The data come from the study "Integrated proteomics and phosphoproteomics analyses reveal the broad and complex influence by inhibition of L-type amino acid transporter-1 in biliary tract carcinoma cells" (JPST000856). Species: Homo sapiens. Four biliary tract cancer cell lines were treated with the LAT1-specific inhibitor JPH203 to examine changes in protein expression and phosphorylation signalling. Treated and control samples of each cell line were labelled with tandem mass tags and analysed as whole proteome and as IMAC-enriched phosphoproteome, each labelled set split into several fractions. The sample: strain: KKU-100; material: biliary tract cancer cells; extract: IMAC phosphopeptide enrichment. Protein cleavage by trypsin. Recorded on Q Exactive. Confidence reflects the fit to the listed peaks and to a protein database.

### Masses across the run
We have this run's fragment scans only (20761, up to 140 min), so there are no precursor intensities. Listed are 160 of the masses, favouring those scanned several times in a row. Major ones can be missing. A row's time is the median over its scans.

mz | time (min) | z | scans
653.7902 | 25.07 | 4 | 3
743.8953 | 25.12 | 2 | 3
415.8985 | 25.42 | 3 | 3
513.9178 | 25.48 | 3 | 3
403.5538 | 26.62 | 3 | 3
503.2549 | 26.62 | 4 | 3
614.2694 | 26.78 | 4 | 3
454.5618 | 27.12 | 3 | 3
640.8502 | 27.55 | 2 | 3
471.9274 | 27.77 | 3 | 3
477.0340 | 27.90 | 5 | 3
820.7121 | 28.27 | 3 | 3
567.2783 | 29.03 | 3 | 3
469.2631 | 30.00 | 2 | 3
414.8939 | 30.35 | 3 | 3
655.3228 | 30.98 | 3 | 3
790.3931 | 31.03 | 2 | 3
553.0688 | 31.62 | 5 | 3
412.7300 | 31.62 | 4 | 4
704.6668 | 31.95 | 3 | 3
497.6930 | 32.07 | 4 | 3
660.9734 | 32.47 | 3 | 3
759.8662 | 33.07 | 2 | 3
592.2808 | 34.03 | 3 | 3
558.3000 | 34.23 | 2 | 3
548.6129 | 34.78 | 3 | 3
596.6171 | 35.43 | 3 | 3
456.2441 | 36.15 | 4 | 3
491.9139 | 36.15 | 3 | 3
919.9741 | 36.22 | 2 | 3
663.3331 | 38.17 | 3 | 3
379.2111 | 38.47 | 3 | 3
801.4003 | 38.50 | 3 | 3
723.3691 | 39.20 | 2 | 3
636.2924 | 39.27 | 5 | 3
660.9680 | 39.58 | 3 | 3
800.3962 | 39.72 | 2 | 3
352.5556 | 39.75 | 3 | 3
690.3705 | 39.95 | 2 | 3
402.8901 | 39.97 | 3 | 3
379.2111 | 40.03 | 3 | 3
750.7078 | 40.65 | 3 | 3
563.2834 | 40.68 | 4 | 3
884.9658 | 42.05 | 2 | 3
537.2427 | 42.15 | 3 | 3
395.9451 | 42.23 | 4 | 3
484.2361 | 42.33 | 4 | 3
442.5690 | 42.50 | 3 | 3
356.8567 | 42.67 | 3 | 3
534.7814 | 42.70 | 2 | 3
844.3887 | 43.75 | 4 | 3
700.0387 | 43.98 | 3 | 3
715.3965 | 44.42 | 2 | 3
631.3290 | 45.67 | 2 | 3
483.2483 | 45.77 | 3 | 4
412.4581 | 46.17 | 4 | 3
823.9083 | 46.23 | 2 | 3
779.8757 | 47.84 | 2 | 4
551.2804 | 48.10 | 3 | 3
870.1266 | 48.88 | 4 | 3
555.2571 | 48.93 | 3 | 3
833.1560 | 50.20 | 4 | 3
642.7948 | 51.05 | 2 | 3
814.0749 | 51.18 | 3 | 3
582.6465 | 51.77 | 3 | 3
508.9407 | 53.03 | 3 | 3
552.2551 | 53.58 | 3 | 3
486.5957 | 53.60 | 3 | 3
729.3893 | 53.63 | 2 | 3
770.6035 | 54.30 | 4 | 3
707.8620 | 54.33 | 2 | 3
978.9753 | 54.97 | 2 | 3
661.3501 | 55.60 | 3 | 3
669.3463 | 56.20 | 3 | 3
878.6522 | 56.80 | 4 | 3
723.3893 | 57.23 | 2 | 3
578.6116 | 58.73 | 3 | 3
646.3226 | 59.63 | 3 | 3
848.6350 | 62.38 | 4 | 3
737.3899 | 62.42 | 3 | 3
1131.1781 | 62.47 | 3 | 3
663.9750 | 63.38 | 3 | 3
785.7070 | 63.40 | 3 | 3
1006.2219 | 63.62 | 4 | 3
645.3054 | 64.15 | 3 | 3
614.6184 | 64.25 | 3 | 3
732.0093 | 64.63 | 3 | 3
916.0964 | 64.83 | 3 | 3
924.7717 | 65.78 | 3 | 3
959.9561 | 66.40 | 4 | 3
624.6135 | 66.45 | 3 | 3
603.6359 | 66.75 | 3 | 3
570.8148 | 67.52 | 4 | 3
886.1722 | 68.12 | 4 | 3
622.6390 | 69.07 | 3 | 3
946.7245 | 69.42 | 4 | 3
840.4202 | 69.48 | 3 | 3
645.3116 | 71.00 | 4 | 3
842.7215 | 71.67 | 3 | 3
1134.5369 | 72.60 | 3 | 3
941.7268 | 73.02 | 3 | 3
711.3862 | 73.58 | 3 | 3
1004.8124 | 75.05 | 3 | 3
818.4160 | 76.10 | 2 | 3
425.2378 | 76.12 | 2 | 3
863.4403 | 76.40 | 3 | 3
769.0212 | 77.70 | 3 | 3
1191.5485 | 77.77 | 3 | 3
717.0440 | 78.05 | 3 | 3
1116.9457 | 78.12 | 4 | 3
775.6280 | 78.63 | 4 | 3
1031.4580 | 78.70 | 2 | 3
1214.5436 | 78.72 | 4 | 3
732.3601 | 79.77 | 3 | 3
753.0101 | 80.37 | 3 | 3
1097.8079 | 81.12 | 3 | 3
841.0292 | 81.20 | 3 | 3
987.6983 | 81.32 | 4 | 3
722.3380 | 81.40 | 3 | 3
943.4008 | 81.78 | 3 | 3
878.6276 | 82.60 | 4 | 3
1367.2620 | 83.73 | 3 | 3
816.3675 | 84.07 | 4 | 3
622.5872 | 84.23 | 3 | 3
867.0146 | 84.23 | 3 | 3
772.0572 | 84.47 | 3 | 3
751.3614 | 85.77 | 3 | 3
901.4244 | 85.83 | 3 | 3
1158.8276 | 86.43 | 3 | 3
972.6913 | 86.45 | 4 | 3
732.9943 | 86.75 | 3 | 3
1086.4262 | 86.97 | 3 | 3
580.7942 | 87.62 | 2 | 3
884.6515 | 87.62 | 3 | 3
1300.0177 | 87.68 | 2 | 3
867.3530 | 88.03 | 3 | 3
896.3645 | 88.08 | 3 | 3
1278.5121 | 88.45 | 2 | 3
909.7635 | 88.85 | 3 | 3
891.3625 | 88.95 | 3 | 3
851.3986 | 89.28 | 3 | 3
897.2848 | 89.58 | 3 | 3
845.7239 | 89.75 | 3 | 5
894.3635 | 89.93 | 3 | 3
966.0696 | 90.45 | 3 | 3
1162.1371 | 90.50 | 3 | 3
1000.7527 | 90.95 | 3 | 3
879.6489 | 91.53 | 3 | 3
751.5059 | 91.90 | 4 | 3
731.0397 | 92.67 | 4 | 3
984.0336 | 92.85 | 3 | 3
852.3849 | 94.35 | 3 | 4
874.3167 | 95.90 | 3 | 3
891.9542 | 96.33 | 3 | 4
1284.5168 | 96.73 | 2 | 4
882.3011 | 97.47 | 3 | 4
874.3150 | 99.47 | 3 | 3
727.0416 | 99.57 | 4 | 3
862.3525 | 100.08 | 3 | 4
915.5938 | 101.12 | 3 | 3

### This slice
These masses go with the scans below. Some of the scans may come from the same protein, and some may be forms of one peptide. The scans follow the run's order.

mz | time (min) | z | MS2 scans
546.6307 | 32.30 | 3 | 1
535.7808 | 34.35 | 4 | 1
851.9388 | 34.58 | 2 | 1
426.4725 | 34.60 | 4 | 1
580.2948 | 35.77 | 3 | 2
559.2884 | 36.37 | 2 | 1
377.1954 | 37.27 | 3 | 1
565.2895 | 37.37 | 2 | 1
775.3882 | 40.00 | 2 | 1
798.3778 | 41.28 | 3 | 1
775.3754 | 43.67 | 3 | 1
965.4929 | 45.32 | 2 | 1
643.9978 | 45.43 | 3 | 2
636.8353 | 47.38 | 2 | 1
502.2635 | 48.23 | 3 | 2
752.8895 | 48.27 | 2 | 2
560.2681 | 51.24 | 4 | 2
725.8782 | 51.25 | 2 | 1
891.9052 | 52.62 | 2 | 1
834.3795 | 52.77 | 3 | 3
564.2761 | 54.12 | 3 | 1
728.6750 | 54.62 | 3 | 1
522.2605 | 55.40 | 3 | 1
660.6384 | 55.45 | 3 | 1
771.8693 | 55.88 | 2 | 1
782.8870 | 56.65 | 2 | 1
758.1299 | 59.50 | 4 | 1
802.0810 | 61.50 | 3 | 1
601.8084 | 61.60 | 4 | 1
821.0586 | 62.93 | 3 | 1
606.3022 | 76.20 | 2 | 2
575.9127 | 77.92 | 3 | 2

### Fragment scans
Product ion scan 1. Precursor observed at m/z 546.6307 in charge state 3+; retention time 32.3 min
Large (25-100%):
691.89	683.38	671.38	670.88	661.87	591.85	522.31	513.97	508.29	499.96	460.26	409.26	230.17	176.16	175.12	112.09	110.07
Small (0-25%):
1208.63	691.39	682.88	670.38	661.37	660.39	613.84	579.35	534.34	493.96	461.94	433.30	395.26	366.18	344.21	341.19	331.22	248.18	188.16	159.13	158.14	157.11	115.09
Peak assignments: 175.12 y1 +R, 331.22 b1 +[TMT6plex]-T, 460.26 b2 +E, 409.26 b3(2+) +K[TMT6plex], 522.31 b5(2+) +PE, 157.11 y1-H2O, 341.19 y3-H3PO4, 591.85 b6-NH3(2+), 513.97 prec-H3PO4(3+), 112.09 Imm-R-NH3, 230.17 cleaved tag
Proposed sequence: [TMT6plex]-TEK[TMT6plex]PERPS[Phospho]R (high, 99%)
From: Isoform 2 of Kinesin-like protein KIF23 (KIF23, Q02241-2) (or a close relative)

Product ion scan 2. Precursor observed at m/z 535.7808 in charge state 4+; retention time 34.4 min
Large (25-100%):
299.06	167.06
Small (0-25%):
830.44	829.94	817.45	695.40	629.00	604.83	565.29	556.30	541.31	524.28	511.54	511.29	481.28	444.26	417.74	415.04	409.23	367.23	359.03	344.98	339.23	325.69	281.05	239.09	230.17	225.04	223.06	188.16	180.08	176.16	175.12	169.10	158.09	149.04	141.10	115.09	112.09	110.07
Peak assignments: 175.12 y1 +R, 444.26 y4 +PTA, 541.31 y5 +P, 556.30 y11(2+), 604.83 y12(2+) +P, 367.23 b1 +[TMT6plex]-H, 158.09 y1-NH3, 524.28 y5-NH3, 565.29 b3-H3PO4, 417.74 b5-H3PO4(2+), 339.23 a1, 511.29 prec-H3PO4(4+), 110.07 Imm-H, 112.09 Imm-R-NH3, 230.17 cleaved tag, 511.54 prec-H3PO4(4+) isotope
Proposed sequence: [TMT6plex]-HES[Phospho]LRPAAGQSRPPTAR (fairly high, 90%)
From: DCC-interacting protein 13-alpha (APPL1, Q9UKG1)

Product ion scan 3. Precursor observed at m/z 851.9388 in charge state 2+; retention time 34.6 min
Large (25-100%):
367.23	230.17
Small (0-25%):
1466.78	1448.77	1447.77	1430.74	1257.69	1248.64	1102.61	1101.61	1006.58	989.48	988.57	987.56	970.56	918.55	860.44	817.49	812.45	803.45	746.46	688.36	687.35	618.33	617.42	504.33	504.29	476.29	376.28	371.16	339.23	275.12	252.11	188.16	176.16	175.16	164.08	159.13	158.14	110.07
Peak assignments: 376.28 y1 +K[TMT6plex], 504.33 y2 +Q, 617.42 y3 +L, 746.46 y4 +E, 817.49 y5 +A, 918.55 y6 +T, 367.23 b1 +[TMT6plex]-H, 504.29 b2 +H, 618.33 b3 +N, 987.56 y7-H3PO4, 1101.61 y8-H3PO4, 687.35 b4-H3PO4, 339.23 a1, 476.29 a2, 252.11 int HN, 110.07 Imm-H, 230.17 cleaved tag
Proposed sequence: [TMT6plex]-HHNS[Phospho]TAELQK[TMT6plex] (high, 98%)
From: Multidrug resistance-associated protein 1 (ABCC1, P33527)

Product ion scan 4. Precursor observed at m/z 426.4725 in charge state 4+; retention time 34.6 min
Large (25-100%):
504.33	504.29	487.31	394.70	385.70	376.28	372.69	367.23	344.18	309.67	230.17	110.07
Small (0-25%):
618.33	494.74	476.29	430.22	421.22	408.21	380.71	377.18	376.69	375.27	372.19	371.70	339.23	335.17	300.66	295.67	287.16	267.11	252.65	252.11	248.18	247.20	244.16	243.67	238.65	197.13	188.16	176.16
Same neutral mass as scan 3, in a different charge state and at about the same time. Recurring here: scan 3's b1, b2, b3, y1 and y2.
Peak assignments: 376.28 y1 +K[TMT6plex], 504.33 y2 +Q, 367.23 b1 +[TMT6plex]-H, 504.29 b2 +H, 252.65 b2(2+), 618.33 b3 +N, 309.67 b3(2+), 487.31 y2-NH3, 244.16 y2-NH3(2+), 300.66 b3-H2O(2+), 344.18 b4-H3PO4(2+), 394.70 b5-H3PO4(2+), 430.22 b6-H3PO4(2+), 494.74 b7-H3PO4(2+), 339.23 a1, 476.29 a2, 252.11 int HN, 110.07 Imm-H, 230.17 cleaved tag
Proposed sequence: [TMT6plex]-HHNS[Phospho]TAELQK[TMT6plex] (fairly high, 90%) or [TMT6plex]-HHNST[Phospho]AELQK[TMT6plex] (very low, 5%)
From: Multidrug resistance-associated protein 1 (ABCC1, P33527)

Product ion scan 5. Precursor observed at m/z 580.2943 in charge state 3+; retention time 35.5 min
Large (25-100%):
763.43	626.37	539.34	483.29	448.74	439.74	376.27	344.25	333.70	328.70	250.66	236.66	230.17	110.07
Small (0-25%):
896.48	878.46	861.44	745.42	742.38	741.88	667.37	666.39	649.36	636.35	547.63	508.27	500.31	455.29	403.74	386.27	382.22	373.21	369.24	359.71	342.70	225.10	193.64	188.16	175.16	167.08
Peak assignments: 376.27 y1 +K[TMT6plex], 539.34 y2 +Y, 626.37 y3 +S, 763.43 y4 +H, 382.22 y4(2+), 878.46 y5 +D, 386.27 b1 +[TMT6plex]-R, 193.64 b1(2+), 500.31 b2 +N, 250.66 b2(2+), 745.42 y4-H2O, 373.21 y4-H2O(2+), 861.44 y5-NH3, 483.29 b2-NH3, 666.39 b4-H3PO4, 333.70 b4-H3PO4(2+), 508.27 b7-H3PO4(2+), 547.63 prec-H3PO4(3+), 225.10 int HS, 110.07 Imm-H, 230.17 cleaved tag
Proposed sequence: [TMT6plex]-RNPS[Phospho]PDHSYK[TMT6plex] (fairly high, 85%) or [TMT6plex]-RNPSPDHS[Phospho]YK[TMT6plex] (very low, 15%)
From: U2 small nuclear ribonucleoprotein auxiliary factor 35 kDa subunit-related protein 2 (ZRSR2, Q15696)

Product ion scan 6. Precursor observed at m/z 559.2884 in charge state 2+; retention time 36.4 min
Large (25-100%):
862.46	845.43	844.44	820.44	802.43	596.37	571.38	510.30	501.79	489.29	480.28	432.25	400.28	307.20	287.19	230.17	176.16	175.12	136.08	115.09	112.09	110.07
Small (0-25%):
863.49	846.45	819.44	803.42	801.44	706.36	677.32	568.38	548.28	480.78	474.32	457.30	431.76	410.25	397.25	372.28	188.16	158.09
Peak assignments: 175.12 y1 +R, 287.19 b1 +[TMT6plex]-G, 400.28 b2 +I, 457.30 b3 +G, 307.20 b4(2+) +R, 158.09 y1-NH3, 596.37 b4-NH3, 372.28 a2, 510.30 prec-H3PO4(2+), 112.09 Imm-R-NH3, 136.08 Imm-Y, 230.17 cleaved tag
Proposed sequence: [TMT6plex]-GIGRYS[Phospho]R (low, 60%) or [TMT6plex]-GIGRY[Phospho]SR (very low, 35%)
From: Large ribosomal subunit protein eL6 (RPL6, Q02878)

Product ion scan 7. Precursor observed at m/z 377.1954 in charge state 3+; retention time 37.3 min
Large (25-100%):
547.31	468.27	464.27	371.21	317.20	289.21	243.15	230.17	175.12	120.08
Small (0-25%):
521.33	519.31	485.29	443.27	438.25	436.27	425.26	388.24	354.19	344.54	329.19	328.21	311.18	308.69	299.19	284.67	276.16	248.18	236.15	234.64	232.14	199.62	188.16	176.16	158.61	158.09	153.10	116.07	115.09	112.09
Peak assignments: 175.12 y1 +R, 388.24 y3 +GR, 485.29 y4 +P, 243.15 y4(2+), 317.20 b1 +[TMT6plex]-S, 464.27 b2 +F, 158.09 y1-NH3, 371.21 y3-NH3, 468.27 y4-NH3, 234.64 y4-NH3(2+), 284.67 y5-H3PO4(2+), 547.31 b3-H3PO4, 289.21 a1, 436.27 a2, 344.54 prec-H3PO4(3+), 311.18 int PGR, 112.09 Imm-R-NH3, 120.08 Imm-F, 230.17 cleaved tag
Proposed sequence: [TMT6plex]-SFT[Phospho]PGRR (high, 99%)
From: Pleckstrin homology domain-containing family G member 2 (PLEKHG2, Q9H7P9)

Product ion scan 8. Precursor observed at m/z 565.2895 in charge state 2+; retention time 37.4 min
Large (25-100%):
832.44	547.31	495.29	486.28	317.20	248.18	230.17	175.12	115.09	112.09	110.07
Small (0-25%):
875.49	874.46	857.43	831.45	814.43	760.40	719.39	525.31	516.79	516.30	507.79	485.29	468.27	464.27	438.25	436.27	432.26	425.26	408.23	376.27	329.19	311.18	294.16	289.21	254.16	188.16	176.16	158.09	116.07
The same neutral mass as scan 7, in a different charge state and at about the same time. The peaks in common include that scan's b1, b2, y1 and y4.
Peak assignments: 175.12 y1 +R, 485.29 y4 +PGR, 317.20 b1 +[TMT6plex]-S, 464.27 b2 +F, 158.09 y1-NH3, 468.27 y4-NH3, 547.31 b3-H3PO4, 289.21 a1, 436.27 a2, 516.30 prec-H3PO4(2+), 311.18 int PGR, 112.09 Imm-R-NH3, 230.17 cleaved tag
Proposed sequence: [TMT6plex]-SFT[Phospho]PGRR (fairly high, 95%)
From: Pleckstrin homology domain-containing family G member 2 (PLEKHG2, Q9H7P9)

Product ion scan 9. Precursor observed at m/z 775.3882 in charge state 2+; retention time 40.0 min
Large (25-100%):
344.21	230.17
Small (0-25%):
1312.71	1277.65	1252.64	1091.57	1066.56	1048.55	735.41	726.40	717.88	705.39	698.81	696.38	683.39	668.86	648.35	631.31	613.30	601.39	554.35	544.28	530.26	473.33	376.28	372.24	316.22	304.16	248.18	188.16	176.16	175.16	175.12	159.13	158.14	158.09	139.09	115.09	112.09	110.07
Peak assignments: 175.12 y1 +R, 544.28 y5, 344.21 b1 +[TMT6plex]-N, 554.35 b3 +PL, 683.39 b4 +E, 158.09 y1-NH3, 613.30 y6-H3PO4, 316.22 a1, 726.40 prec-H3PO4(2+), 112.09 Imm-R-NH3, 230.17 cleaved tag
Proposed sequence: [TMT6plex]-NPLERS[Phospho]PSQGR (high, 98%)
From: Bridge-like lipid transfer protein family member 3A (BLTP3A, Q6BDS2)

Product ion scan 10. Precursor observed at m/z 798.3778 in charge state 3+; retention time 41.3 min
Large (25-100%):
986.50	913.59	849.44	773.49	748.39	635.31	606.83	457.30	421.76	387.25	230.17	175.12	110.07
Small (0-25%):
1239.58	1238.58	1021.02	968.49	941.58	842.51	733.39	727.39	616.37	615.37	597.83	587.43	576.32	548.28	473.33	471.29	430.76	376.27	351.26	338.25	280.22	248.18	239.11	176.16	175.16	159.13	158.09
Peak assignments: 175.12 y1 +R, 548.28 y5, 635.31 y6 +S, 748.39 y7 +L, 849.44 y8 +T, 986.50 y9 +H, 587.43 b1 +[TMT6plex]-K[TMT6plex], 773.49 b3 +AD, 387.25 b3(2+), 158.09 y1-NH3, 968.49 y9-H2O, 842.51 b4-H3PO4, 421.76 b4-H3PO4(2+), 941.58 b5-H3PO4, 471.29 b5-H3PO4(2+), 239.11 int HT, 110.07 Imm-H, 230.17 cleaved tag
Proposed sequence: [TMT6plex]-K[TMT6plex]ADS[Phospho]VSS[Phospho]NHTLSSNATR (medium, 65%) or [TMT6plex]-K[TMT6plex]ADS[Phospho]VS[Phospho]SNHTLSSNATR (very low, 30%)
From: Neurotensin receptor type 1 (NTSR1, P30989)

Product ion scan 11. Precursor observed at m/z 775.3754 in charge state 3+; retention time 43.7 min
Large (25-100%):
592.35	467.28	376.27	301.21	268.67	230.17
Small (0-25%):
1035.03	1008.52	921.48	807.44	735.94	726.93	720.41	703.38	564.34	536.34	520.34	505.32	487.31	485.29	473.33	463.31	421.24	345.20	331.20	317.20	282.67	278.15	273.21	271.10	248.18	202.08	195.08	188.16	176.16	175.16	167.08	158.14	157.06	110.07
Peak assignments: 376.27 y1 +K[TMT6plex], 505.32 y2 +E, 592.35 y3 +S, 720.41 y4 +Q, 807.44 y5 +S, 921.48 y6 +N, 1008.52 y7 +S, 301.21 b1 +[TMT6plex]-A, 487.31 y2-H2O, 703.38 y4-NH3, 467.28 b3-H3PO4, 564.34 b4-H3PO4, 273.21 a1, 202.08 int SN, 230.17 cleaved tag
Proposed sequence: [TMT6plex]-APS[Phospho]PPPTASNSSNSQSEK[TMT6plex] (fairly high, 95%)
From: Mesoderm induction early response protein 1 (MIER1, Q8N108)

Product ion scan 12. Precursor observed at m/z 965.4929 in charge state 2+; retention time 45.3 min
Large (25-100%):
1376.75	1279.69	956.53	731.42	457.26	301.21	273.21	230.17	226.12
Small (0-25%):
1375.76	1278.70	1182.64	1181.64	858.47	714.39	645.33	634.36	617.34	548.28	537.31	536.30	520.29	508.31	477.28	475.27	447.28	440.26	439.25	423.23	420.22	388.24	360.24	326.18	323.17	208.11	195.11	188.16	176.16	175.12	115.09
Peak assignments: 175.12 y1 +R, 440.26 y4 +PPA, 537.31 y5 +P, 634.36 y6 +P, 731.42 y7 +P, 956.53 y9 +PQ, 1181.64 y11 +PQ, 1278.70 y12 +P, 1375.76 y13 +P, 301.21 b1 +[TMT6plex]-A, 388.24 b2 +S, 326.18 y3-NH3, 423.23 y4-NH3, 520.29 y5-NH3, 617.34 y6-NH3, 714.39 y7-NH3, 457.26 b3-H3PO4, 273.21 a1, 360.24 a2, 195.11 int PP, 226.12 int PQ, 323.17 int PPQ, 420.22 int PPPQ, 548.28 int PPQPQ, 645.33 int PPPQPQ, 230.17 cleaved tag, 1182.64 y11 isotope
Proposed sequence: [TMT6plex]-ASS[Phospho]PPPQPQPPPPPAR (high, 99%)
From: Pleckstrin homology domain-containing family G member 2 (PLEKHG2, Q9H7P9)

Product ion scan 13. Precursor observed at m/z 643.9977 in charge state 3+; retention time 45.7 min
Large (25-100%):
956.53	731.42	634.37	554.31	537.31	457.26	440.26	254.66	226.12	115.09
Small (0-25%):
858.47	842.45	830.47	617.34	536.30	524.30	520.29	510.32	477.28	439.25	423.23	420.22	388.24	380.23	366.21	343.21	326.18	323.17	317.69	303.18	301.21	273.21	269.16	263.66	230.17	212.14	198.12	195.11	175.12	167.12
Same neutral mass as scan 12, at another charge and at about the same time. The peaks in common include that scan's b1, b2, y1, y4, y5, y6, y7 and y9.
Peak assignments: 175.12 y1 +R, 343.21 y3 +PA, 440.26 y4 +P, 537.31 y5 +P, 269.16 y5(2+), 634.37 y6 +P, 317.69 y6(2+), 731.42 y7 +P, 366.21 y7(2+), 956.53 y9 +PQ, 301.21 b1 +[TMT6plex]-A, 388.24 b2 +S, 326.18 y3-NH3, 423.23 y4-NH3, 520.29 y5-NH3, 617.34 y6-NH3, 842.45 y8-NH3, 457.26 b3-H3PO4, 554.31 b4-H3PO4, 273.21 a1, 167.12 int PP-CO, 195.11 int PP, 198.12 int PQ-CO, 226.12 int PQ, 323.17 int PPQ, 420.22 int PPPQ, 230.17 cleaved tag
Proposed sequence: [TMT6plex]-ASS[Phospho]PPPQPQPPPPPAR (high, 98%)
From: Pleckstrin homology domain-containing family G member 2 (PLEKHG2, Q9H7P9)

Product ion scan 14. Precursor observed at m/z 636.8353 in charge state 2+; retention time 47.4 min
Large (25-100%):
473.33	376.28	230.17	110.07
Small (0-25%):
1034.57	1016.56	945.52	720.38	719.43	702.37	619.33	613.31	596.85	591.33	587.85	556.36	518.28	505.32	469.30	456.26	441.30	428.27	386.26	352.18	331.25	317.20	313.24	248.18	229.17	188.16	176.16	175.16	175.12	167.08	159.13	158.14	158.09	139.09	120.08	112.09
Peak assignments: 376.28 y1 +K[TMT6plex], 317.20 b1 +[TMT6plex]-S, 518.28 b4 +GSG, 619.33 b5 +T, 556.36 y3-H3PO4, 591.33 a5, 587.85 prec-H3PO4(2+), 230.17 cleaved tag
Proposed sequence: [TMT6plex]-SGSGTPT[Phospho]K[TMT6plex] (very low, 35%) or [TMT6plex]-SGSGTT[Phospho]PK[TMT6plex] (very low, 30%)
From: Fibroblast growth factor 13 (FGF13, Q92913), if the peptide is right

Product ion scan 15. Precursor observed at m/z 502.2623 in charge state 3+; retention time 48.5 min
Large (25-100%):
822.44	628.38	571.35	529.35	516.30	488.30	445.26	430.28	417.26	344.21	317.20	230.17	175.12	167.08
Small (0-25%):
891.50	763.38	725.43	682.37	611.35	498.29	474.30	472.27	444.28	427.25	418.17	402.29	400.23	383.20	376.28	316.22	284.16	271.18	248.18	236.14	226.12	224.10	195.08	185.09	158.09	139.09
Peak assignments: 175.12 y1 +R, 474.30 y4 +SVI, 571.35 y5 +P, 628.38 y6 +G, 725.43 y7 +P, 344.21 b1 +[TMT6plex]-N, 445.26 b2 +T, 516.30 b3 +A, 158.09 y1-NH3, 271.18 y2-NH3, 611.35 y6-NH3, 891.50 y9-H3PO4, 427.25 b2-H2O, 498.29 b3-H2O, 682.37 b5-H3PO4, 316.22 a1, 417.26 a2, 488.30 a3, 167.08 int PS-H2O, 185.09 int PS, 284.16 int PSV, 230.17 cleaved tag
Proposed sequence: [TMT6plex]-NTAPS[Phospho]PGPSVIR (high, 99%)
From: Pleckstrin homology domain-containing family G member 2 (PLEKHG2, Q9H7P9)

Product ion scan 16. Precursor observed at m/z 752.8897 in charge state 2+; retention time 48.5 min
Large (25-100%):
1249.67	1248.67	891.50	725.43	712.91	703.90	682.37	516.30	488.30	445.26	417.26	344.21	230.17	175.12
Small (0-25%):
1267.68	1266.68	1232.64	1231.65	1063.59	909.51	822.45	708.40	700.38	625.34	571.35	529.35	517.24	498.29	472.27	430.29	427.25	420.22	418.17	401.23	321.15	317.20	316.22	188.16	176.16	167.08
The same neutral mass as scan 15, in a different charge state and at about the same time. Shared peaks include scan 15's b1, b2, b3, y1, y5 and y7.
Peak assignments: 175.12 y1 +R, 571.35 y5, 725.43 y7 +PG, 344.21 b1 +[TMT6plex]-N, 445.26 b2 +T, 516.30 b3 +A, 708.40 y7-NH3, 891.50 y9-H3PO4, 1063.59 y11-H3PO4, 427.25 b2-H2O, 498.29 b3-H2O, 682.37 b5-H3PO4, 316.22 a1, 417.26 a2, 488.30 a3, 703.90 prec-H3PO4(2+), 230.17 cleaved tag
Proposed sequence: [TMT6plex]-NTAPS[Phospho]PGPSVIR (high, 99%)
From: Pleckstrin homology domain-containing family G member 2 (PLEKHG2, Q9H7P9)

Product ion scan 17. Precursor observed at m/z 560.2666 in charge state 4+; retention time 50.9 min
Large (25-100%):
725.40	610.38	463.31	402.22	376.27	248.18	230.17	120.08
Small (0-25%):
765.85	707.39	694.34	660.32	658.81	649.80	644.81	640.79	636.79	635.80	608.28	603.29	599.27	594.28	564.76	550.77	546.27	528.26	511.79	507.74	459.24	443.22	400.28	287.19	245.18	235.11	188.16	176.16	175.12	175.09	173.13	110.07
Peak assignments: 376.27 y1 +K[TMT6plex], 463.31 y2 +S, 610.38 y3 +F, 725.40 y4 +D, 287.19 b1 +[TMT6plex]-G, 402.22 b2 +N[Deamidated], 459.24 b3 +G, 546.27 b4 +S, 603.29 b5 +G, 660.32 b6 +G, 707.39 y4-H2O, 528.26 b4-H2O, 443.22 b8-H2O(2+), 507.74 b9-H2O(2+), 564.76 b10-H2O(2+), 608.28 b11-H3PO4(2+), 658.81 b12-H3PO4(2+), 765.85 b14-H3PO4(2+), 235.11 int FS, 120.08 Imm-F, 230.17 cleaved tag
Proposed sequence: [TMT6plex]-GN[Deamidated]GSGGSRENS[Phospho]TVDFSK[TMT6plex] (medium, 80%)
From: Sodium bicarbonate cotransporter 3 (SLC4A7, Q9Y6M7), if the peptide is right

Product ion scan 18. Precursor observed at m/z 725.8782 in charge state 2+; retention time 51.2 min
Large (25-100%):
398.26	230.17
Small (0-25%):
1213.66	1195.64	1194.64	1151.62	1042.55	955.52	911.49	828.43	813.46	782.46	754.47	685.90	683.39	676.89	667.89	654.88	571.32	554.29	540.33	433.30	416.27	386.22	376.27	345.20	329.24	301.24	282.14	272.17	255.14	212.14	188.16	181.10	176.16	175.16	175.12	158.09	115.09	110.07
Peak assignments: 175.12 y1 +R, 272.17 y2 +P, 571.32 y5 +PTT, 955.52 y9, 329.24 b1 +[TMT6plex]-V, 158.09 y1-NH3, 255.14 y2-NH3, 554.29 y5-NH3, 398.26 b2-H3PO4, 683.39 b5-H3PO4, 782.46 b6-H3PO4, 301.24 a1, 676.89 prec-H3PO4(2+), 230.17 cleaved tag
Proposed sequence: [TMT6plex]-VS[Phospho]PTSVPTTPR (fairly high, 90%)
From: Sterol regulatory element-binding protein 2 (SREBF2, Q12772)

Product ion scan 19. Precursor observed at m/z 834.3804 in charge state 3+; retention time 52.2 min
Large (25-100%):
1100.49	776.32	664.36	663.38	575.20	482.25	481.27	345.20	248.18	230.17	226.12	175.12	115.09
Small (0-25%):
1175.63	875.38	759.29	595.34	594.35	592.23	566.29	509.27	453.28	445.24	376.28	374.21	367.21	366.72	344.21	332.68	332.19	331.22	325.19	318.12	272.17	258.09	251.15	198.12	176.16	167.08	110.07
Peak assignments: 175.12 y1 +R, 592.23 y4 +PC[Carbamidomethyl]C[Carbamidomethyl], 776.32 y6 +PS, 875.38 y7 +V, 1100.49 y9 +PQ, 344.21 b1 +[TMT6plex]-N, 481.27 b2 +H, 594.35 b3 +L, 318.12 y2-NH3, 575.20 y4-NH3, 759.29 y6-NH3, 663.38 b4-H3PO4, 332.19 b4-H3PO4(2+), 453.28 a2, 198.12 int PQ-CO, 226.12 int PQ, 251.15 int HL, 258.09 int PC[Carbamidomethyl], 325.19 int PQV, 509.27 int PQVPS, 110.07 Imm-H, 230.17 cleaved tag
Proposed sequence: [TMT6plex]-NHLS[Phospho]PQQGGATPQVPSPC[Carbamidomethyl]C[Carbamidomethyl]R selected as M+1 (medium, 70%) or [TMT6plex]-NHLSPQQGGAT[Phospho]PQVPSPC[Carbamidomethyl]C[Carbamidomethyl]R selected as M+1 (very low, 15%)
From: Sentrin-specific protease 3 (SENP3, Q9H4L4), if the peptide is right

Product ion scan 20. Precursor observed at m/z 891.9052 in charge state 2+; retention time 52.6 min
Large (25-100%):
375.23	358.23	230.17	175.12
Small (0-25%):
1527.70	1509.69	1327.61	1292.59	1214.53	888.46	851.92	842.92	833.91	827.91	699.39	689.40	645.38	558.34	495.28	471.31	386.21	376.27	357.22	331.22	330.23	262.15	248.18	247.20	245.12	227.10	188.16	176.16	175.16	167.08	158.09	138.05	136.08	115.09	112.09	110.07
Peak assignments: 175.12 y1 +R, 262.15 y2 +S, 375.23 y3 +I, 358.23 b1 +[TMT6plex]-Q, 471.31 b2 +L, 558.34 b3 +S, 645.38 b4 +S, 158.09 y1-NH3, 245.12 y2-NH3, 357.22 y3-H2O, 1214.53 y12-H3PO4, 1327.61 y13-H3PO4, 888.46 b7-H3PO4, 330.23 a1, 842.92 prec-H3PO4(2+), 112.09 Imm-R-NH3, 136.08 Imm-Y, 230.17 cleaved tag
Proposed sequence: [TMT6plex]-QLSSS[Phospho]SSYSGDISR (very low, 35%) or [TMT6plex]-QLSSSS[Phospho]SYSGDISR (very low, 20%) or [TMT6plex]-QLSSSSS[Phospho]YSGDISR (very low, 20%) or [TMT6plex]-QLSSSSSYS[Phospho]GDISR (very low, 15%)
From: Multidrug resistance-associated protein 1 (ABCC1, P33527)

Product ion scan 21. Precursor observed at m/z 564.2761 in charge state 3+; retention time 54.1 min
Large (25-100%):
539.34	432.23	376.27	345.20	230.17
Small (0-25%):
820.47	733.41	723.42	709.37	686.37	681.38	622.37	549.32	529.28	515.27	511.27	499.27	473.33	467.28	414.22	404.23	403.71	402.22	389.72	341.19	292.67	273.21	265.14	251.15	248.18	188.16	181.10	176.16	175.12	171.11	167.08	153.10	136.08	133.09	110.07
Peak assignments: 376.27 y1 +K[TMT6plex], 539.34 y2 +Y, 686.37 y3 +M[Oxidation], 345.20 b1 +[TMT6plex]-D, 432.23 b2 +S, 529.28 b3 +P, 622.37 y3-CH4SO, 723.42 y4-CH4SO, 820.47 y5-CH4SO, 414.22 b2-H2O, 511.27 b3-H2O, 709.37 b5-H3PO4, 404.23 a2, 136.08 Imm-Y, 230.17 cleaved tag
Proposed sequence: [TMT6plex]-DSPPT[Phospho]PTM[Oxidation]YK[TMT6plex] (fairly high, 95%)
From: Palmitoyltransferase ZDHHC5 (ZDHHC5, Q9C0B5)

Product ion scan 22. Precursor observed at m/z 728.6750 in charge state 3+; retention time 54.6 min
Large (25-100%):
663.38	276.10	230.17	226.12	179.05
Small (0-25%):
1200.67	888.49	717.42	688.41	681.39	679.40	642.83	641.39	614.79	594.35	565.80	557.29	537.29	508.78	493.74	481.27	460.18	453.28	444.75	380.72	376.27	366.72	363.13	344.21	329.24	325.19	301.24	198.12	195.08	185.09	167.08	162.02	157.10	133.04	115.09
Peak assignments: 179.05 y1 +C[Carbamidomethyl], 276.10 y2 +P, 363.13 y3 +S, 460.18 y4 +P, 344.21 b1 +[TMT6plex]-N, 481.27 b2 +H, 594.35 b3 +L, 493.74 b6(2+) +S[Phospho]PQ, 614.79 b9(2+) +QGG, 663.38 b4-H3PO4, 380.72 b5-H3PO4(2+), 888.49 b6-H3PO4, 444.75 b6-H3PO4(2+), 508.78 b7-H3PO4(2+), 537.29 b8-H3PO4(2+), 565.80 b9-H3PO4(2+), 453.28 a2, 157.10 int PS-CO, 167.08 int PS-H2O, 185.09 int PS, 198.12 int PQ-CO, 226.12 int PQ, 325.19 int PQV, 133.04 Imm-C(cam), 230.17 cleaved tag
Proposed sequence: [TMT6plex]-NHLS[Phospho]PQQGGATPQVPSPC[Carbamidomethyl] (high, 99%)
From: Sentrin-specific protease 3 (SENP3, Q9H4L4)

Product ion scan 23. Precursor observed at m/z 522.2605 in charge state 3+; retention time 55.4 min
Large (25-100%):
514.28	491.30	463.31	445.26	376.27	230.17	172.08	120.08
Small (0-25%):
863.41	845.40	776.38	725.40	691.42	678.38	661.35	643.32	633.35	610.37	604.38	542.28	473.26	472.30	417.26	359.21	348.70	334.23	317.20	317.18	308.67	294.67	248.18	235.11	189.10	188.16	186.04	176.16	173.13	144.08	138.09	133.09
Peak assignments: 376.27 y1 +K[TMT6plex], 463.31 y2 +S, 610.37 y3 +F, 725.40 y4 +D, 359.21 b1 +[TMT6plex]-E, 473.26 b2 +N, 542.28 b3-H3PO4, 643.32 b4-H3PO4, 445.26 a2, 120.08 Imm-F, 230.17 cleaved tag
Proposed sequence: [TMT6plex]-ENS[Phospho]TVDFSK[TMT6plex] (medium, 75%) or [TMT6plex]-ENST[Phospho]VDFSK[TMT6plex] (very low, 25%)
From: Sodium bicarbonate cotransporter 3 (SLC4A7, Q9Y6M7) (or a close relative)

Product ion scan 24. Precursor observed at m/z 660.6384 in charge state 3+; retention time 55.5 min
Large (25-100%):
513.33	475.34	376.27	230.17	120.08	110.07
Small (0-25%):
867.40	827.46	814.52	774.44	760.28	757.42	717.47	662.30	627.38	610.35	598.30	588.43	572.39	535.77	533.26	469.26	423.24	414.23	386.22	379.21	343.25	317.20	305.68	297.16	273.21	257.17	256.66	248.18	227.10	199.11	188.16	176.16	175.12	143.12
Peak assignments: 376.27 y1 +K[TMT6plex], 513.33 y2 +H, 257.17 y2(2+), 627.38 y3 +N, 774.44 y4 +F, 317.20 b1 +[TMT6plex]-S, 760.28 b4 +S[Phospho]M[Oxidation]E, 610.35 y3-NH3, 305.68 y3-NH3(2+), 757.42 y4-NH3, 379.21 y4-NH3(2+), 386.22 b2-H3PO4, 533.26 b3-H3PO4, 662.30 b4-H3PO4, 110.07 Imm-H, 120.08 Imm-F, 230.17 cleaved tag
Proposed sequence: [TMT6plex]-SS[Phospho]M[Oxidation]EM[Oxidation]EGIFNHK[TMT6plex] (fairly high, 95%)
From: Triple functional domain protein (TRIO, O75962)

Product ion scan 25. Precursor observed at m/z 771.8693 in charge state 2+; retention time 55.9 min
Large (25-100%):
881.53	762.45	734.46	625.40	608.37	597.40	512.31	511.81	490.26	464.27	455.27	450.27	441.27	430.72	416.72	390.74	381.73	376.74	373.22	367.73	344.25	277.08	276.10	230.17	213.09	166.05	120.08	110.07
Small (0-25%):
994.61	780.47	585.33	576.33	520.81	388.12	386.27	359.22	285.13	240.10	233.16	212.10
Peak assignments: 166.05 y1 +M[Oxidation], 386.27 b1 +[TMT6plex]-R, 430.72 b5(2+), 276.10 y2-H2O, 277.08 y2-NH3, 512.31 b3-H3PO4, 625.40 b4-H3PO4, 762.45 b5-H3PO4, 381.73 b5-H3PO4(2+), 455.27 b6-H3PO4(2+), 511.81 b7-H3PO4(2+), 576.33 b8-H3PO4(2+), 110.07 Imm-H, 120.08 Imm-F, 230.17 cleaved tag
Proposed sequence: [TMT6plex]-RGS[Phospho]LHFIEQM[Oxidation] (high, 99%)
From: Adhesion G-protein coupled receptor G2 (ADGRG2, Q8IZP9)

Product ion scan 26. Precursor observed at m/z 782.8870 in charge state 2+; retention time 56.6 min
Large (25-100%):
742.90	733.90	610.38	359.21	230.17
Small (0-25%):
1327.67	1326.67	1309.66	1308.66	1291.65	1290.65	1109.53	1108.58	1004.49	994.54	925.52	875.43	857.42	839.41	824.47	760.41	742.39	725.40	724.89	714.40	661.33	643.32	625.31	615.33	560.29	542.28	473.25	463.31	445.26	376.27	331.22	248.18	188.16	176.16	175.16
Peak assignments: 376.27 y1 +K[TMT6plex], 463.31 y2 +S, 610.38 y3 +F, 725.40 y4 +D, 824.47 y5 +V, 925.52 y6 +T, 359.21 b1 +[TMT6plex]-E, 473.25 b2 +N, 994.54 y7-H3PO4, 1108.58 y8-H3PO4, 542.28 b3-H3PO4, 643.32 b4-H3PO4, 742.39 b5-H3PO4, 857.42 b6-H3PO4, 1004.49 b7-H3PO4, 331.22 a1, 445.26 a2, 733.90 prec-H3PO4(2+), 230.17 cleaved tag
Proposed sequence: [TMT6plex]-ENS[Phospho]TVDFSK[TMT6plex] (low, 50%) or [TMT6plex]-ENST[Phospho]VDFSK[TMT6plex] (low, 45%)
From: Sodium bicarbonate cotransporter 3 (SLC4A7, Q9Y6M7) (or a close relative)

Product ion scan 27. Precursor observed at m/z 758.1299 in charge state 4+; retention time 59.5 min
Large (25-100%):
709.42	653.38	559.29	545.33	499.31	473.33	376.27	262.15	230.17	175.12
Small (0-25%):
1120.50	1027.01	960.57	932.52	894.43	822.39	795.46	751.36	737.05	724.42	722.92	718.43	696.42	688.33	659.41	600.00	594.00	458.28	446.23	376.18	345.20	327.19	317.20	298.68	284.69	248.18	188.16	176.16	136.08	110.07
Peak assignments: 376.27 y1 +K[TMT6plex], 473.33 y2 +P, 722.92 y9(2+), 317.20 b1 +[TMT6plex]-S, 751.36 b5, 822.39 b6 +A, 499.31 b3-H3PO4, 653.38 b5-H3PO4, 724.42 b6-H3PO4, 795.46 b7-H3PO4, 230.17 cleaved tag
Proposed sequence: [TMT6plex]-SLS[Phospho]PGAASSSSGDGDGK[TMT6plex]EGLEEPK[TMT6plex] (fairly high, 90%)
From: Zinc finger protein AEBP2 (AEBP2, Q6ZN18)

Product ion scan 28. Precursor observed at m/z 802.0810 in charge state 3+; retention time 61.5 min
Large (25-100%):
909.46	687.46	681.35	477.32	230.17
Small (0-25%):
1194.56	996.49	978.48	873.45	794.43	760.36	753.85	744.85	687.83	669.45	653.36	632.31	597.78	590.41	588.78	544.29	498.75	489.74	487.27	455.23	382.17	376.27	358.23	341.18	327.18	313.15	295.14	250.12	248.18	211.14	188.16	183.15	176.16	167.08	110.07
Peak assignments: 376.27 y1 +K[TMT6plex], 477.32 y2 +T, 590.41 y3 +L, 687.46 y4 +P, 358.23 b1 +[TMT6plex]-Q, 487.27 b2 +E, 544.29 b3 +G, 681.35 b4 +H, 341.18 b4(2+), 794.43 b5 +L, 909.46 b6 +D, 455.23 b6(2+), 996.49 b7 +S, 498.75 b7(2+), 669.45 y4-H2O, 978.48 b7-H2O, 489.74 b7-H2O(2+), 1194.56 b9-H3PO4, 597.78 b9-H3PO4(2+), 753.85 b12-H3PO4(2+), 653.36 a4, 183.15 int IP-CO, 211.14 int IP, 295.14 int PTN-H2O, 313.15 int PTN, 110.07 Imm-H, 230.17 cleaved tag
Proposed sequence: [TMT6plex]-QEGHLDSES[Phospho]PTNIPLTK[TMT6plex] (fairly high, 95%)
From: Pleckstrin homology domain-containing family G member 2 (PLEKHG2, Q9H7P9)

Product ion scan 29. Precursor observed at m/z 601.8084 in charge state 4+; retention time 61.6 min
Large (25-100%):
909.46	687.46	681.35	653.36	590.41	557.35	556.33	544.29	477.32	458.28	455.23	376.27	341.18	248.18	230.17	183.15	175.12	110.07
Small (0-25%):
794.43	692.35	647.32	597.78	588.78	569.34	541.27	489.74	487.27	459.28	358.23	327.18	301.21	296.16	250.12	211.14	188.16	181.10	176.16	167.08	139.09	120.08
The same neutral mass as scan 28, in a different charge state and at about the same time. Shared peaks include scan 28's b4(2+), b5, b6, b6(2+), y1, y2, y3 and y4.
Peak assignments: 376.27 y1 +K[TMT6plex], 477.32 y2 +T, 590.41 y3 +L, 687.46 y4 +P, 358.23 b1 +[TMT6plex]-Q, 487.27 b2 +E, 544.29 b3 +G, 681.35 b4 +H, 341.18 b4(2+), 794.43 b5 +L, 909.46 b6 +D, 455.23 b6(2+), 489.74 b7-H2O(2+), 597.78 b9-H3PO4(2+), 459.28 a2, 653.36 a4, 183.15 int IP-CO, 211.14 int IP, 110.07 Imm-H, 230.17 cleaved tag
Proposed sequence: [TMT6plex]-QEGHLDSES[Phospho]PTNIPLTK[TMT6plex] (low, 55%) or [TMT6plex]-QEGHLDS[Phospho]ESPTNIPLTK[TMT6plex] (low, 40%)
From: Pleckstrin homology domain-containing family G member 2 (PLEKHG2, Q9H7P9)

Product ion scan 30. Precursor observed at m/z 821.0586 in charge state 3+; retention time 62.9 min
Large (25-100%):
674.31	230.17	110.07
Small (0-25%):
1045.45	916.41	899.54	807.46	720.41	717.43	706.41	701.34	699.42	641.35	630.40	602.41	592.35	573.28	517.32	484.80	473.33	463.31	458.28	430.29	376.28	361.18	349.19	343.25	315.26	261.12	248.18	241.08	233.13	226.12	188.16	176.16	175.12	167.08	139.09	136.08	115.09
Peak assignments: 175.12 y1 +R, 361.18 y3 +GE, 674.31 y6 +PSE, 916.41 y8 +NQ, 1045.45 y9 +E, 343.25 b1 +[TMT6plex]-L, 430.29 b2 +S, 517.32 b3 +S, 630.40 b4 +L, 717.43 b5 +S, 699.42 b5-H2O, 899.54 b7-H3PO4, 315.26 a1, 602.41 a4, 226.12 int QP, 110.07 Imm-H, 230.17 cleaved tag
Proposed sequence: [TMT6plex]-LSSLSLS[Phospho]PANHENQPSEGER (high, 98%)
From: Meiosis regulator and mRNA stability factor 1 (MARF1, Q9Y4F3)

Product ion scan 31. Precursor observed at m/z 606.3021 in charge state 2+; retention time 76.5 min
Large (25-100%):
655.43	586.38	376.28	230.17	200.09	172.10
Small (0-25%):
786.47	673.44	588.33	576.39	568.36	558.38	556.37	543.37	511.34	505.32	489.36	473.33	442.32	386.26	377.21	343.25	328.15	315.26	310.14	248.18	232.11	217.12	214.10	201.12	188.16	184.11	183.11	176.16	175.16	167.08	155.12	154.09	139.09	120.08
Peak assignments: 376.28 y1 +K[TMT6plex], 489.36 y2 +L, 576.39 y3 +S, 673.44 y4 +P, 558.38 y3-H2O, 655.43 y4-H2O, 230.17 cleaved tag
Proposed sequence: [Acetyl]-M[Oxidation]PAT[Phospho]PSLK[TMT6plex] (fairly high, 85%) or [Acetyl]-M[Oxidation]PATPS[Phospho]LK[TMT6plex] (very low, 10%)
From: E3 ubiquitin-protein ligase TRIM15 (TRIM15, Q9C019)

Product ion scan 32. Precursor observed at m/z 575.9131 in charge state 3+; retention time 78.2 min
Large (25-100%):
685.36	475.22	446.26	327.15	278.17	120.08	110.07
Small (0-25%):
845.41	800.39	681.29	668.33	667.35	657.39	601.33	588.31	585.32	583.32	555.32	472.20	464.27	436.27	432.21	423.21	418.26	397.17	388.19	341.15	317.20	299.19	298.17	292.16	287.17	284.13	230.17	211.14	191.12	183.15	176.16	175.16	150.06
Peak assignments: 397.17 b1 +[TMT6plex]-S[Phospho], 681.29 b3 +FH, 341.15 b3(2+), 472.20 b5(2+) +FD, 388.19 y4-H3PO4, 475.22 y5-H3PO4, 588.31 y6-H3PO4, 685.36 y7-H3PO4, 800.39 y8-H3PO4, 446.26 b2-H3PO4, 583.32 b3-H3PO4, 292.16 b3-H3PO4(2+), 845.41 b5-H3PO4, 423.21 b5-H3PO4(2+), 183.15 int PL-CO, 211.14 int PL, 298.17 int PLS, 110.07 Imm-H, 120.08 Imm-F, 230.17 cleaved tag
Proposed sequence: [TMT6plex]-S[Phospho]FHFDPLSSGS[Phospho]R (low, 55%) or [TMT6plex]-S[Phospho]FHFDPLSS[Phospho]GSR (low, 40%)
From: Palmitoyltransferase ZDHHC5 (ZDHHC5, Q9C0B5)

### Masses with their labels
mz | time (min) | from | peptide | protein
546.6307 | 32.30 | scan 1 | [TMT6plex]-TEK[TMT6plex]PERPS[Phospho]R | KIF23 (or a close relative)
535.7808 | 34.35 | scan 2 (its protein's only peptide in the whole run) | [TMT6plex]-HES[Phospho]LRPAAGQSRPPTAR | APPL1 (rests on one peptide)
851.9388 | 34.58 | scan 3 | [TMT6plex]-HHNS[Phospho]TAELQK[TMT6plex] | ABCC1
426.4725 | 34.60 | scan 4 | [TMT6plex]-HHNS[Phospho]TAELQK[TMT6plex] (site uncertain) | ABCC1
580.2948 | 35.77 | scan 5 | [TMT6plex]-RNPS[Phospho]PDHSYK[TMT6plex] (site uncertain) | ZRSR2
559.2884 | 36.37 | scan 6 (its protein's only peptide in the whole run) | [TMT6plex]-GIGRYS[Phospho]R (site uncertain) | RPL6 (rests on one peptide)
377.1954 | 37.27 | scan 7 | [TMT6plex]-SFT[Phospho]PGRR | PLEKHG2
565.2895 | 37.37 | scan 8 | [TMT6plex]-SFT[Phospho]PGRR | PLEKHG2
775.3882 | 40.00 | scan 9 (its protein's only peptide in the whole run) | [TMT6plex]-NPLERS[Phospho]PSQGR | BLTP3A (rests on one peptide)
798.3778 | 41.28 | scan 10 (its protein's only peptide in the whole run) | [TMT6plex]-K[TMT6plex]ADS[Phospho]VSS[Phospho]NHTLSSNATR (site uncertain) | NTSR1 (rests on one peptide)
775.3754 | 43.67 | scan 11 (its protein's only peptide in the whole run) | [TMT6plex]-APS[Phospho]PPPTASNSSNSQSEK[TMT6plex] | MIER1 (rests on one peptide)
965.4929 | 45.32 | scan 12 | [TMT6plex]-ASS[Phospho]PPPQPQPPPPPAR | PLEKHG2
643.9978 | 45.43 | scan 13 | [TMT6plex]-ASS[Phospho]PPPQPQPPPPPAR | PLEKHG2
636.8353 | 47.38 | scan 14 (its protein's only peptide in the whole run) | [TMT6plex]-SGSGTPT[Phospho]K[TMT6plex] (only a guess) | FGF13, if the peptide is right (rests on one peptide)
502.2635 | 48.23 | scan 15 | [TMT6plex]-NTAPS[Phospho]PGPSVIR | PLEKHG2
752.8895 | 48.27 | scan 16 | [TMT6plex]-NTAPS[Phospho]PGPSVIR | PLEKHG2
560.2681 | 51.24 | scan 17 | [TMT6plex]-GN[Deamidated]GSGGSRENS[Phospho]TVDFSK[TMT6plex] (uncertain) | SLC4A7, if the peptide is right
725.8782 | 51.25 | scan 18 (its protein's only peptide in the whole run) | [TMT6plex]-VS[Phospho]PTSVPTTPR | SREBF2 (rests on one peptide)
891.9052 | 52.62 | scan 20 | [TMT6plex]-QLSSS[Phospho]SSYSGDISR (site uncertain) | ABCC1
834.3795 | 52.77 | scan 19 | [TMT6plex]-NHLS[Phospho]PQQGGATPQVPSPC[Carbamidomethyl]C[Carbamidomethyl]R selected as M+1 (uncertain) | SENP3, if the peptide is right
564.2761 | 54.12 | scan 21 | [TMT6plex]-DSPPT[Phospho]PTM[Oxidation]YK[TMT6plex] | ZDHHC5
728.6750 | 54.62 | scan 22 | [TMT6plex]-NHLS[Phospho]PQQGGATPQVPSPC[Carbamidomethyl] | SENP3
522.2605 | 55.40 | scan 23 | [TMT6plex]-ENS[Phospho]TVDFSK[TMT6plex] (site uncertain) | SLC4A7 (or a close relative)
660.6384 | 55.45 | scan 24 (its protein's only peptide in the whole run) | [TMT6plex]-SS[Phospho]M[Oxidation]EM[Oxidation]EGIFNHK[TMT6plex] | TRIO (rests on one peptide)
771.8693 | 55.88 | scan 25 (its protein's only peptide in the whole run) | [TMT6plex]-RGS[Phospho]LHFIEQM[Oxidation] | ADGRG2 (rests on one peptide)
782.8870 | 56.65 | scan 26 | [TMT6plex]-ENS[Phospho]TVDFSK[TMT6plex] (site uncertain) | SLC4A7 (or a close relative)
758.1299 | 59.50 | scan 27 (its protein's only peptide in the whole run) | [TMT6plex]-SLS[Phospho]PGAASSSSGDGDGK[TMT6plex]EGLEEPK[TMT6plex] | AEBP2 (rests on one peptide)
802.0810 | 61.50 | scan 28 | [TMT6plex]-QEGHLDSES[Phospho]PTNIPLTK[TMT6plex] | PLEKHG2
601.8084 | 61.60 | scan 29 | [TMT6plex]-QEGHLDSES[Phospho]PTNIPLTK[TMT6plex] (site uncertain) | PLEKHG2
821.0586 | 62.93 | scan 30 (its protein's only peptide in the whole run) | [TMT6plex]-LSSLSLS[Phospho]PANHENQPSEGER | MARF1 (rests on one peptide)
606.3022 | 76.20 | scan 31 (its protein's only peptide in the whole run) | [Acetyl]-M[Oxidation]PAT[Phospho]PSLK[TMT6plex] (site uncertain) | TRIM15 (rests on one peptide)
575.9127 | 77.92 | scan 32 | [TMT6plex]-S[Phospho]FHFDPLSSGS[Phospho]R (site uncertain) | ZDHHC5

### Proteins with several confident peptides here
- Scans 3, 4 and 20: 2 peptides of Multidrug resistance-associated protein 1 (ABCC1, P33527). These scans cover residues 913-936 of its 1531 residues.
- Scans 7, 8, 12, 13, 15, 16, 28 and 29: 4 peptides of Pleckstrin homology domain-containing family G member 2 (PLEKHG2, Q9H7P9). These scans cover residues 458-476, 1041-1057 and 1316-1331 of its 1386 residues.
- Scans 21 and 32: 2 peptides of Palmitoyltransferase ZDHHC5 (ZDHHC5, Q9C0B5). These scans cover residues 344-353 and 415-426 of its 715 residues.